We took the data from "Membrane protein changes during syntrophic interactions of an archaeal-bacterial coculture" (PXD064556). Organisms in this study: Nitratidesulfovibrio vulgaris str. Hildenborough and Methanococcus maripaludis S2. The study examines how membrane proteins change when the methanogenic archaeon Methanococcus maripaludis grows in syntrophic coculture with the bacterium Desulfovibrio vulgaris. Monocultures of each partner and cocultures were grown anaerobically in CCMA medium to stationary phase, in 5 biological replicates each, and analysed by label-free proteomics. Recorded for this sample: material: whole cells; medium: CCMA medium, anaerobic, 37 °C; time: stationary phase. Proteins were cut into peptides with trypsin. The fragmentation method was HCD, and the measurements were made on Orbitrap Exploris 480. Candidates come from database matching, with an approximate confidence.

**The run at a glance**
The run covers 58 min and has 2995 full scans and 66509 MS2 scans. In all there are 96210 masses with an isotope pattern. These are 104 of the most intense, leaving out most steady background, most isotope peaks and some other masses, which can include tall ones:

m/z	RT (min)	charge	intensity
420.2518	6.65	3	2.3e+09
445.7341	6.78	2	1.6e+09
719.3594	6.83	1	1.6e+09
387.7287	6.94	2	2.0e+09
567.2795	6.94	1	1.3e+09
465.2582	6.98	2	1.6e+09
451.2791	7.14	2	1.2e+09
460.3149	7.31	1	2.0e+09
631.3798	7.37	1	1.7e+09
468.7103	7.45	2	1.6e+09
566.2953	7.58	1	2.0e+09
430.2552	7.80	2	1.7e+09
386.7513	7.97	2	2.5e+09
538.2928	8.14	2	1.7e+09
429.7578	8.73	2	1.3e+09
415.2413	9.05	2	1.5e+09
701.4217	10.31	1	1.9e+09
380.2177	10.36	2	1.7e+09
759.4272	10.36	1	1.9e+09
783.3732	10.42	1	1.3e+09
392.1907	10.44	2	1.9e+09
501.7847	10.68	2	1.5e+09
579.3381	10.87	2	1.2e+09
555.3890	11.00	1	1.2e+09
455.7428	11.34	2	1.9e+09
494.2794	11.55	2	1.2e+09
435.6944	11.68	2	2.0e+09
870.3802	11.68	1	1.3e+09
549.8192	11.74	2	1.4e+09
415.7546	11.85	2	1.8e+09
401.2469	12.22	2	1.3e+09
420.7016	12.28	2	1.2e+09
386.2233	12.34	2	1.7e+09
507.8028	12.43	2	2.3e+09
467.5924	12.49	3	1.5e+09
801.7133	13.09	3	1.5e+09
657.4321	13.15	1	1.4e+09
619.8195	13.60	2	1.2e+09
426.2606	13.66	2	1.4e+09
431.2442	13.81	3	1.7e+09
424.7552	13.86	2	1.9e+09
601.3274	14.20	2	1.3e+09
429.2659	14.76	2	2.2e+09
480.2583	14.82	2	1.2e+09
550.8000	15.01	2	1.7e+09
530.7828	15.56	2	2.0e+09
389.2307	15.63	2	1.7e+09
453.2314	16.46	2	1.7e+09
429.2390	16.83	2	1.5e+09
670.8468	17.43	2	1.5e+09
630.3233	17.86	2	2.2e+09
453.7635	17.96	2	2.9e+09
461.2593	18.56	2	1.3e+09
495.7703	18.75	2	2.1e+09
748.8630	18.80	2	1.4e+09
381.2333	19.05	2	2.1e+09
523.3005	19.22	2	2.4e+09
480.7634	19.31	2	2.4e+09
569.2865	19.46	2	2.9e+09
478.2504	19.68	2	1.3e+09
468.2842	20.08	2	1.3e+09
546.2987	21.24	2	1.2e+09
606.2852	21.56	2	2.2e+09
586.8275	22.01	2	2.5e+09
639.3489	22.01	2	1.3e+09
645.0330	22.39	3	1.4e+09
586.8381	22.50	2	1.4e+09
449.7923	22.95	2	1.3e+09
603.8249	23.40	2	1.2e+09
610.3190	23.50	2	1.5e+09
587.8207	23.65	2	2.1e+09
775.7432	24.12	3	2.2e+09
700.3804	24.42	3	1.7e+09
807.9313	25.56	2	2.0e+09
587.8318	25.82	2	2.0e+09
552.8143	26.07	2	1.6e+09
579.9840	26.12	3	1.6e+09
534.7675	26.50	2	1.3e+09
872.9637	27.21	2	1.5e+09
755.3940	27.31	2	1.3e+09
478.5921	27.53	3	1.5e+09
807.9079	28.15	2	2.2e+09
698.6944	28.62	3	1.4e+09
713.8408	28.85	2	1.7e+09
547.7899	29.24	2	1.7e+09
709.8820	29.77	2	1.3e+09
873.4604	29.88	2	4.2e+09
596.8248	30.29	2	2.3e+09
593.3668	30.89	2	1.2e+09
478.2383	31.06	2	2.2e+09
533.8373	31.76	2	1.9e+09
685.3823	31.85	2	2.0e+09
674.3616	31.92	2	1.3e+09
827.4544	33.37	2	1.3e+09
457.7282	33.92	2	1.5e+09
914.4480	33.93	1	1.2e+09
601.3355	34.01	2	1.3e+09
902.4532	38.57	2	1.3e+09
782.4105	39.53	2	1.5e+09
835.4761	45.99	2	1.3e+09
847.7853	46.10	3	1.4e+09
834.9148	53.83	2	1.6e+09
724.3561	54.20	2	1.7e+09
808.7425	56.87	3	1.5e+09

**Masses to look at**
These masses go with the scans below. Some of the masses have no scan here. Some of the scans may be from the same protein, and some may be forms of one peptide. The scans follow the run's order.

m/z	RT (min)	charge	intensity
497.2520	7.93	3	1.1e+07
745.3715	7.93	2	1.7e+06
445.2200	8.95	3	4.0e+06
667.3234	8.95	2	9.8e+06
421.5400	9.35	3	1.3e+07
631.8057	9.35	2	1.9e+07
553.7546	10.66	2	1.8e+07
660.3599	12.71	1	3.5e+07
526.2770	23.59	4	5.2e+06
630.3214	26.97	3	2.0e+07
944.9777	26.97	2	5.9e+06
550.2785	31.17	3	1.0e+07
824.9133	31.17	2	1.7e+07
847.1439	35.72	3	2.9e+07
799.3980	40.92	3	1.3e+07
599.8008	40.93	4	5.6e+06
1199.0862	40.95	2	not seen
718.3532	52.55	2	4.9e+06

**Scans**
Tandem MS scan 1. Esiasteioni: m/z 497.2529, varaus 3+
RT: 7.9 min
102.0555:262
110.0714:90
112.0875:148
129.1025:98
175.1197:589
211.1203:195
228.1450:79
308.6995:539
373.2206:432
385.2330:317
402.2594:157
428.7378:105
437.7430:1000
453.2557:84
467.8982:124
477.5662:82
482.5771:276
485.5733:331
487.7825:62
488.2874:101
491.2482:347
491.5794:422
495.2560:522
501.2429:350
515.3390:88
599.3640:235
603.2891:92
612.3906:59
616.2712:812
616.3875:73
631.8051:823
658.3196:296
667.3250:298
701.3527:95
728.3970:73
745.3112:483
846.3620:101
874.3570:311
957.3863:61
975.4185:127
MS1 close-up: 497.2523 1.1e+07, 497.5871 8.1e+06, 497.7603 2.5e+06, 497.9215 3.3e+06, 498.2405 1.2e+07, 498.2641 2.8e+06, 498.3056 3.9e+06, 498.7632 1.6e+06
Shortlist:
  ARGTDDEETIARR - 99%
Explained peaks: {"102.06": "imm(E)", "112.09": "imm(R-NH3)", "175.12": "y1", "211.12": "b2-NH3", "228.15": "b2", "308.70": "y5 2+", "373.22": "y6 2+", "385.23": "y3-NH3", "402.26": "y3", "428.74": "y7-H2O 2+", "437.74": "y7 2+", "491.25": "precursor-H2O 3+", "491.58": "precursor-NH3 3+", "495.26": "y8 2+", "501.24": "b5", "515.34": "y4", "599.36": "y5-NH3", "603.29": "y10 2+", "616.27": "b6", "616.39": "y5", "631.81": "y11 2+", "658.32": "b12 2+", "745.31": "b7", "846.36": "a8", "874.36": "b8", "957.39": "b9-H2O"}

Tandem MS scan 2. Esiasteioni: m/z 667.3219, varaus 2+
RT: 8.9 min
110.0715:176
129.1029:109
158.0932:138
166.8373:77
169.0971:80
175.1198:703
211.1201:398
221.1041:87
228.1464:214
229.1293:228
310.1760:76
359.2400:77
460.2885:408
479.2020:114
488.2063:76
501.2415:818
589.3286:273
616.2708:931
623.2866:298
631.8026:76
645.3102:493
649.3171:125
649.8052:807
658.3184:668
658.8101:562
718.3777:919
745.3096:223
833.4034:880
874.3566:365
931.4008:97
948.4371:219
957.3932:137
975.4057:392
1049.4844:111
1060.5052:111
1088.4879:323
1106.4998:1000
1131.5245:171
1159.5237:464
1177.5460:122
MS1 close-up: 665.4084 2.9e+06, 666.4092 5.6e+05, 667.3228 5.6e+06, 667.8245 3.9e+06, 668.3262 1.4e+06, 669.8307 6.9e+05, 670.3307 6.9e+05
Relative to scan 1, this peptide measures about 156.11 Da lighter. Recurring here: that scan's b2, b5, b6, b7, b8 and y1. Shifted by that mass: that scan's y4 to 359.24 (y3 here), y5 to 460.29 (y4 here).
Shortlist:
  ARGTDDEETIAR - 99%
Explained peaks: {"158.09": "y1-NH3", "175.12": "y1", "211.12": "b2-NH3", "228.15": "b2", "229.13": "y2-NH3", "359.24": "y3", "460.29": "y4", "479.20": "b9-H2O 2+", "488.21": "b9 2+", "501.24": "b5", "589.33": "y5", "616.27": "b6", "623.29": "y11-NH3 2+", "631.80": "y11 2+", "658.32": "precursor-H2O 2+", "658.81": "precursor-NH3 2+", "718.38": "y6", "745.31": "b7", "833.40": "y7", "874.36": "b8", "931.40": "y8-NH3", "948.44": "y8", "957.39": "b9-H2O", "975.41": "b9", "1049.48": "y9", "1088.49": "b10", "1106.50": "y10", "1131.52": "a11", "1159.52": "b11"}

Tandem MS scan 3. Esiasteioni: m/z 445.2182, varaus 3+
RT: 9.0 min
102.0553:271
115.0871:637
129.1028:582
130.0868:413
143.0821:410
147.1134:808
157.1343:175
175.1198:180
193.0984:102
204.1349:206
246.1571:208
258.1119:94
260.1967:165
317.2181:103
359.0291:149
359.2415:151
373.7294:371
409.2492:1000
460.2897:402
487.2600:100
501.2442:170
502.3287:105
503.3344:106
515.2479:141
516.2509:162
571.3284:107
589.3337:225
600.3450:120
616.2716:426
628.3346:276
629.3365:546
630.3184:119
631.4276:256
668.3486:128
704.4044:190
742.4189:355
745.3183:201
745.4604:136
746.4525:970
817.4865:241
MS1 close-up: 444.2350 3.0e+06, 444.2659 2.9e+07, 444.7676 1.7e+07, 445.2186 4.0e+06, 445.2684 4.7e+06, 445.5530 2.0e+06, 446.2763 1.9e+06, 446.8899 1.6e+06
Same neutral mass as scan 2, in a different charge state and at about the same time. Shared peaks include that scan's b5, b6, b7, y1, y3, y4 and y5.
Shortlist:
  ARGTDDEETIAR - 99%
Explained peaks: {"102.06": "imm(E)", "175.12": "y1", "246.16": "y2", "359.24": "y3", "460.29": "y4", "501.24": "b5", "571.33": "y5-H2O", "589.33": "y5", "616.27": "b6", "745.32": "b7"}
Apparently also in the isolation window: AADKEILK (2+), giving b2 143.08, y1 147.11, b3 258.11, y2 260.20, y4 502.33, b5 515.25, b6 628.33

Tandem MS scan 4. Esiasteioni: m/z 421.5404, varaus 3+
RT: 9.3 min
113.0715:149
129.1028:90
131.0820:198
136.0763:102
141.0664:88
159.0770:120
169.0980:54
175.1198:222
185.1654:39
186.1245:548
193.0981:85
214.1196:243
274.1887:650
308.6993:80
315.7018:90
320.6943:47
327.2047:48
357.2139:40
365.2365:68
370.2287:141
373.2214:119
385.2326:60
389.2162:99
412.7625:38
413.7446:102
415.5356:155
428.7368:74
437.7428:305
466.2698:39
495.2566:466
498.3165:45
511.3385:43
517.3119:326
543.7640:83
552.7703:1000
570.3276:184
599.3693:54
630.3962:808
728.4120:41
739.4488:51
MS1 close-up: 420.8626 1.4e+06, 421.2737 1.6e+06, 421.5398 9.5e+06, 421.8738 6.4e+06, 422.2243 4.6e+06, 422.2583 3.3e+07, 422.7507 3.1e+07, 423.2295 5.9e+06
Against scan 1, the neutral mass is about 227.14 Da lighter. Recurring here: scan 1's y1, y5 2+, y6 2+, y7 2+ and y8 2+.
Shortlist:
  GTDDEETIARR - 99%
Explained peaks: {"131.08": "a2", "141.07": "b2-H2O", "159.08": "b2", "175.12": "y1", "308.70": "y5 2+", "373.22": "y6 2+", "385.23": "y3-NH3", "415.54": "precursor-H2O 3+", "428.74": "y7-H2O 2+", "437.74": "y7 2+", "495.26": "y8 2+", "498.32": "y4-NH3", "543.76": "y9-H2O 2+", "552.77": "y9 2+", "599.37": "y5-NH3", "728.41": "y6-NH3"}
Apparently also in the isolation window: NVIKDVR (2+), giving b2 214.12, y2 274.19, b3 327.20, y3 389.22, y4 517.31, b5 570.33, y5 630.40

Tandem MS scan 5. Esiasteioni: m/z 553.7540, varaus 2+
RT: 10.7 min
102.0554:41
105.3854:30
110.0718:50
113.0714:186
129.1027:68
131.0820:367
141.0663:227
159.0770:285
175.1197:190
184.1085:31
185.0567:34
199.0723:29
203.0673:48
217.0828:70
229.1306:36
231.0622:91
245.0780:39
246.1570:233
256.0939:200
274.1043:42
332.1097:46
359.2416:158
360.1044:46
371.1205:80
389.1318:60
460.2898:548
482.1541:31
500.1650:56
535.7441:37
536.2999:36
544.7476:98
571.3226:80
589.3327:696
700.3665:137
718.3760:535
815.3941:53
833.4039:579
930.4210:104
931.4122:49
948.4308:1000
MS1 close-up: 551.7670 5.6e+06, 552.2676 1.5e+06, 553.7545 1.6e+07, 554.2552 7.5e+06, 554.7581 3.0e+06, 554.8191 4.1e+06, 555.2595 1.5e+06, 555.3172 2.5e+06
Relative to scan 2, the neutral mass is about 227.14 Da lighter. Shared peaks include scan 2's y1, y3, y4, y5, y6, y7 and y8. Shifted by that mass: that scan's b5 to 274.10 (b3 here), b6 to 389.13 (b4 here).
Shortlist:
  GTDDEETIAR - 99%
Explained peaks: {"102.06": "imm(E)", "131.08": "a2", "141.07": "b2-H2O", "159.08": "b2", "175.12": "y1", "199.07": "internal TD-H2O", "203.07": "internal DD-CO", "217.08": "internal TD", "229.13": "y2-NH3", "231.06": "internal DD", "245.08": "internal DE", "246.16": "y2", "256.09": "b3-H2O", "274.10": "b3", "332.11": "internal TDD", "359.24": "y3", "360.10": "internal DDE", "371.12": "b4-H2O", "389.13": "b4", "460.29": "y4", "500.17": "b5-H2O", "544.75": "precursor-H2O 2+", "571.32": "y5-H2O", "589.33": "y5", "700.37": "y6-H2O", "718.38": "y6", "815.39": "y7-H2O", "833.40": "y7", "930.42": "y8-H2O", "931.41": "y8-NH3", "948.43": "y8"}

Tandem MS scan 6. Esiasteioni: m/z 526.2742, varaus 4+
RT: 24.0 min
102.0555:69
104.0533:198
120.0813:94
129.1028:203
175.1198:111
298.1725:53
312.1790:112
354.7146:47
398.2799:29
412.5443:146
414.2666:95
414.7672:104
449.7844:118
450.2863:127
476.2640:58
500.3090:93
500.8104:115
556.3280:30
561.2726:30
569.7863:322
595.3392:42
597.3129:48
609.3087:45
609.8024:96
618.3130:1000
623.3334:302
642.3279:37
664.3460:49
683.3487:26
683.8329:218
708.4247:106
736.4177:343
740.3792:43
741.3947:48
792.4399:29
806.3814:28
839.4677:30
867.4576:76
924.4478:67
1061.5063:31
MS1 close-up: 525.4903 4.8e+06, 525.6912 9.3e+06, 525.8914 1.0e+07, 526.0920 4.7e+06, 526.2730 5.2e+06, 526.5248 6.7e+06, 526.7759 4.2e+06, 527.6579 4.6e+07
Shortlist:
  GRYVFIMPPSRDELEHR - 99%
Explained peaks: {"102.06": "imm(E)", "104.05": "imm(M)", "120.08": "imm(F)", "175.12": "y1", "312.18": "y2", "412.54": "y10 3+", "476.26": "b4", "561.27": "y9-NH3 2+", "569.79": "y9 2+", "595.34": "a5", "609.31": "y10-H2O 2+", "609.80": "y10-NH3 2+", "618.31": "y10 2+", "623.33": "b5", "683.35": "y5", "683.83": "y11 2+", "708.42": "a6", "736.42": "b6", "740.38": "y12 2+", "839.47": "a7", "867.46": "b7"}

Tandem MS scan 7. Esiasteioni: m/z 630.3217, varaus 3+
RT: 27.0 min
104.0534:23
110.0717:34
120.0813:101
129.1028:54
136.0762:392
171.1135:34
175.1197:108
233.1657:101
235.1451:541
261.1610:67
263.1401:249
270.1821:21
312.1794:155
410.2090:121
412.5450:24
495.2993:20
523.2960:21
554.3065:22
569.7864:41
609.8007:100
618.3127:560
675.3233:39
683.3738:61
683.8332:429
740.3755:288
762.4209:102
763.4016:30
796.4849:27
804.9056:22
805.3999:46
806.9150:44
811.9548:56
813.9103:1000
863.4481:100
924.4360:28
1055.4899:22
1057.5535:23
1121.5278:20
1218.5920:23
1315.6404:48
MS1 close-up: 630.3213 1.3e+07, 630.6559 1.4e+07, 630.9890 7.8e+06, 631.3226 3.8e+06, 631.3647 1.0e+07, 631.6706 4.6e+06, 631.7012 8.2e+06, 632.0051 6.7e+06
Against scan 6, the neutral mass is about 213.12 Da lighter. The peaks in common include scan 6's y1, y2, y9 2+, y10 2+, y11 2+ and y12 2+. Moved by the same mass: scan 6's b4 to 263.14 (b2 here), b5 to 410.21 (b3 here), b6 to 523.30 (b4 here).
Shortlist:
  YVFIMPPSRDELEHR - 99%
Explained peaks: {"104.05": "imm(M)", "110.07": "imm(H)", "120.08": "imm(F)", "136.08": "imm(Y)", "175.12": "y1", "233.17": "internal FI-CO", "235.15": "a2", "261.16": "internal FI", "263.14": "b2", "312.18": "y2", "410.21": "b3", "495.30": "a4", "523.30": "b4", "554.31": "y4", "569.79": "y9 2+", "609.80": "y10-NH3 2+", "618.31": "y10 2+", "675.32": "y11-NH3 2+", "683.83": "y11 2+", "740.38": "y12 2+", "804.91": "y13-H2O 2+", "805.40": "y13-NH3 2+", "813.91": "y13 2+", "863.45": "y14 2+", "1218.59": "y10-NH3"}

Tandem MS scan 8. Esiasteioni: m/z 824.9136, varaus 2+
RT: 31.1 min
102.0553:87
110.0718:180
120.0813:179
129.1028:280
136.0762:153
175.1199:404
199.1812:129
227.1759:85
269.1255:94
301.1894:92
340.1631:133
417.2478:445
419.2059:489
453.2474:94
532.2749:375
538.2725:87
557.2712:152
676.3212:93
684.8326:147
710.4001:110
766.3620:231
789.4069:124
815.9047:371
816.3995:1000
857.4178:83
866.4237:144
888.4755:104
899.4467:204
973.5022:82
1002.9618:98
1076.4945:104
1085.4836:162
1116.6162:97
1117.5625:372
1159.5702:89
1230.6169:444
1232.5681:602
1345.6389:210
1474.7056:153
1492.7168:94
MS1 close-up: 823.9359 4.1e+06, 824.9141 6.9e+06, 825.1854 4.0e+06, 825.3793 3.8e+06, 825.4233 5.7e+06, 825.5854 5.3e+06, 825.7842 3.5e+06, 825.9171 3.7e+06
Shortlist:
  RFDAWIVNDDLER - 99%
Explained peaks: {"102.06": "imm(E)", "120.08": "imm(F)", "175.12": "y1", "417.25": "y3", "419.21": "b3", "532.27": "y4", "676.32": "b5", "789.41": "b6", "815.90": "precursor-H2O 2+", "816.40": "precursor-NH3 2+", "888.48": "b7", "973.50": "y8", "1159.57": "y9", "1230.62": "y10", "1232.57": "b10", "1474.71": "b12", "1492.72": "y12"}

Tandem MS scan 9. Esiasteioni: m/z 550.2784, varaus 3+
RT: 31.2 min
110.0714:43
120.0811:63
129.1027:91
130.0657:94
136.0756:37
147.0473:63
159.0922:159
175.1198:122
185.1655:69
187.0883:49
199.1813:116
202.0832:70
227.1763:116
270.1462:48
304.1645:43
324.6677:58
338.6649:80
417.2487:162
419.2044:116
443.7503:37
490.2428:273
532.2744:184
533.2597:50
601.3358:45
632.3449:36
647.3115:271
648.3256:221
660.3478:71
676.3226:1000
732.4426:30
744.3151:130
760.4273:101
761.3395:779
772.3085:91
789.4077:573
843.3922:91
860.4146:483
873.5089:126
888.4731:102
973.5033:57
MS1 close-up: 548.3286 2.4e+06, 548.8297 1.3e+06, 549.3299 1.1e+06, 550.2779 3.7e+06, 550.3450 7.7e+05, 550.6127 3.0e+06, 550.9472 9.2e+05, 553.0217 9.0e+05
The same neutral mass as scan 8, in a different charge state and at about the same time. Recurring here: scan 8's b3, b5, b6, b7, y1, y3, y4 and y8.
Shortlist:
  RFDAWIVNDDLER - 99%
Explained peaks: {"120.08": "imm(F)", "159.09": "imm(W)", "175.12": "y1", "304.16": "y2", "338.66": "b5 2+", "417.25": "y3", "419.20": "b3", "490.24": "b4", "532.27": "y4", "648.33": "a5", "676.32": "b5", "744.32": "y6-NH3", "761.34": "y6", "789.41": "b6", "843.39": "y7-NH3", "860.41": "y7", "888.47": "b7", "973.50": "y8"}

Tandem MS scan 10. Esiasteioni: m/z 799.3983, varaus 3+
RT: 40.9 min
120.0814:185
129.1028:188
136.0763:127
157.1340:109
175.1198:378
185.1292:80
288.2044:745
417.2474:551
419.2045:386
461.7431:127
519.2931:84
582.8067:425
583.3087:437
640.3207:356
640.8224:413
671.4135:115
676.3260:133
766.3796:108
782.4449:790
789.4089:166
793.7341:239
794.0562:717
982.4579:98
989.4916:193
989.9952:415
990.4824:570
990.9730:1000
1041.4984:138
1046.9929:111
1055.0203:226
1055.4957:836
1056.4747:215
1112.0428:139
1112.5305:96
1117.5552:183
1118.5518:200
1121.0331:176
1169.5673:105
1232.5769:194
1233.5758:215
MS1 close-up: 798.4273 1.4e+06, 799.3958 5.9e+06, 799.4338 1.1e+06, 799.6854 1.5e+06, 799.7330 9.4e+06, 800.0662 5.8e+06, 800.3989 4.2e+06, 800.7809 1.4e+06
Compared with scan 9, this peptide measures about 747.36 Da heavier. Shared peaks include that scan's b3, b5, b6 and y1.
Shortlist:
  RFDAWIVNDDLERAYDELR - 99%
Explained peaks: {"120.08": "imm(F)", "136.08": "imm(Y)", "175.12": "y1", "288.20": "y2", "417.25": "y3", "419.20": "b3", "461.74": "y7 2+", "582.81": "y9 2+", "583.31": "y9 2+ iso1", "640.32": "y10 2+", "640.82": "y10 2+ iso1", "676.33": "b5", "766.38": "y6", "789.41": "b6", "989.49": "y16 2+", "990.00": "y16 2+ iso1", "1117.56": "b9", "1118.55": "b9 iso1", "1232.58": "b10", "1233.58": "b10 iso1"}

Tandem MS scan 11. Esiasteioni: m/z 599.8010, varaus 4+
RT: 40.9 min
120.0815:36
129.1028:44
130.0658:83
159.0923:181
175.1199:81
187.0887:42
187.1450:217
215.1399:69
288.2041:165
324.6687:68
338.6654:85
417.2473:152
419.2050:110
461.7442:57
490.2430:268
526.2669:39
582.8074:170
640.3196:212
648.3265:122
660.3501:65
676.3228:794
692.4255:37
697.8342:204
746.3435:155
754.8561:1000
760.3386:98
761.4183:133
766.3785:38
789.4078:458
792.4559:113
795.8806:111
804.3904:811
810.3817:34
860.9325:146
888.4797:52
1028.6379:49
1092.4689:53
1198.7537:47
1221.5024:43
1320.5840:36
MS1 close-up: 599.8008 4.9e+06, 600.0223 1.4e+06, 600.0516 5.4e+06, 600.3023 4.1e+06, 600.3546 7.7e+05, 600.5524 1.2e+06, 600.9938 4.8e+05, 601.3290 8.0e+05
The same neutral mass as scan 10, in a different charge state and at about the same time. Recurring here: that scan's b6, y1, y2, y3, y6, y7 2+, y9 2+ and y10 2+.
Shortlist:
  RFDAWIVNDDLERAYDELR - 99%
Explained peaks: {"120.08": "imm(F)", "159.09": "imm(W)", "175.12": "y1", "288.20": "y2", "338.67": "b5 2+", "417.25": "y3", "419.21": "b3", "461.74": "y7 2+", "490.24": "b4", "526.27": "y8 2+", "582.81": "y9 2+", "640.32": "y10 2+", "648.33": "a5", "676.32": "b5", "697.83": "y11 2+", "746.34": "y12-NH3 2+", "754.86": "y12 2+", "761.42": "a6", "766.38": "y6", "789.41": "b6", "795.88": "y13-NH3 2+", "804.39": "y13 2+", "860.93": "y14 2+", "888.48": "b7"}

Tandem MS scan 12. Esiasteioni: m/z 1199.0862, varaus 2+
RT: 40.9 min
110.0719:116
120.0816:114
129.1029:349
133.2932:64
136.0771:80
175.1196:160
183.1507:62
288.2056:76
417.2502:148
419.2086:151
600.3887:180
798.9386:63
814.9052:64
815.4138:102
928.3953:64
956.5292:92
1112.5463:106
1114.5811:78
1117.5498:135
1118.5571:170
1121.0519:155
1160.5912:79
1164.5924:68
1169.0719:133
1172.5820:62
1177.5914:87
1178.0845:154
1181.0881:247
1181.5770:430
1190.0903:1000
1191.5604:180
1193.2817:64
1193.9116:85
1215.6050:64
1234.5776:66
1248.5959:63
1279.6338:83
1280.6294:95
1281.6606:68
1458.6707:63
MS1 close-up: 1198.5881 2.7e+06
Shortlist:
  RFDAWIVNDDLERAYDELR picked at isotope +1 - 80%
  something else - 20%
Explained peaks: {"120.08": "imm(F)", "136.08": "imm(Y)", "175.12": "y1", "288.21": "y2", "417.25": "y3", "419.21": "b3", "1117.55": "b9", "1118.56": "b9 iso1", "1164.59": "y9", "1190.09": "precursor-NH3 2+", "1279.63": "y10", "1280.63": "y10 iso1"}

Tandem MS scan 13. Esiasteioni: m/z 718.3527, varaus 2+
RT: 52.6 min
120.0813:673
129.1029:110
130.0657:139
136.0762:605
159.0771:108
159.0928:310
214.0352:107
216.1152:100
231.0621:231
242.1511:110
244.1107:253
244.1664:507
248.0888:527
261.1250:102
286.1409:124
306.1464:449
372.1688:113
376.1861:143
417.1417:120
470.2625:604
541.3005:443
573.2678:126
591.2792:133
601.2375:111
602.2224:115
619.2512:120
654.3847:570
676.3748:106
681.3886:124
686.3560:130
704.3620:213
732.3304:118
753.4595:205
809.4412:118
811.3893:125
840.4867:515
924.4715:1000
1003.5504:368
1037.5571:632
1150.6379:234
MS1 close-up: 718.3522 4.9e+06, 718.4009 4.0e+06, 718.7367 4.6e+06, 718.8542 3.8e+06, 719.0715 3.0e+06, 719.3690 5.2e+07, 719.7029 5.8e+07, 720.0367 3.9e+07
Shortlist:
  SAFLDGLLQGWND - 99%
Explained peaks: {"120.08": "imm(F)", "159.08": "b2", "159.09": "imm(W)", "231.06": "y2-NH3", "248.09": "y2", "286.14": "internal LDG", "306.15": "b3", "372.17": "internal QGW", "376.19": "internal FLD", "417.14": "y3-NH3", "573.27": "b6-H2O", "591.28": "b6", "601.24": "y5-H2O", "602.22": "y5-NH3", "619.25": "y5", "686.36": "b7-H2O", "704.36": "b7", "732.33": "y6"}
Apparently also in the isolation window: IPLEVEGADILYSVIAPEPK (3+), giving y2 244.17, y4 470.26, y5 541.30, y6 654.38, b6 681.39, b8 809.44, y8 840.49, b9 924.47, y9 1003.55, b10 1037.56, b11 1150.64

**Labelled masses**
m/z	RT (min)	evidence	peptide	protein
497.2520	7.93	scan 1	ARGTDDEETIARR	gmk
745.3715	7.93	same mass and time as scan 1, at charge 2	ARGTDDEETIARR	gmk
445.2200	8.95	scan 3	ARGTDDEETIAR	gmk
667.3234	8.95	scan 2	ARGTDDEETIAR	gmk
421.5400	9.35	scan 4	GTDDEETIARR	gmk
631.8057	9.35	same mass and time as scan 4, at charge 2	GTDDEETIARR	gmk
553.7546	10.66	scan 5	GTDDEETIAR	gmk
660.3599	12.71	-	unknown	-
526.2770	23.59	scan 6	GRYVFIMPPSRDELEHR	gmk
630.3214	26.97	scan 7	YVFIMPPSRDELEHR	gmk
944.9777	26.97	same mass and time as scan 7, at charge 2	YVFIMPPSRDELEHR	gmk
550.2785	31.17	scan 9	RFDAWIVNDDLER	gmk
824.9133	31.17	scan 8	RFDAWIVNDDLER	gmk
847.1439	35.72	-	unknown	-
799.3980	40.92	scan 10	RFDAWIVNDDLERAYDELR	gmk
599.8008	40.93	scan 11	RFDAWIVNDDLERAYDELR	gmk
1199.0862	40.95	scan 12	RFDAWIVNDDLERAYDELR picked at isotope +1 (uncertain)	gmk, if the peptide is right
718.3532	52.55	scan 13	SAFLDGLLQGWND	gmk

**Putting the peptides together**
- Scans 1, 2, 3, 4, 5, 6, 7, 8, 9, 10, 11 and 13: 9 peptides of Guanylate kinase (gmk, Q72DM9, Nitratidesulfovibrio vulgaris). These scans cover residues 119-135, 138-150, 163-181 and 195-207 of its 207 residues. Scan 12 may belong here too.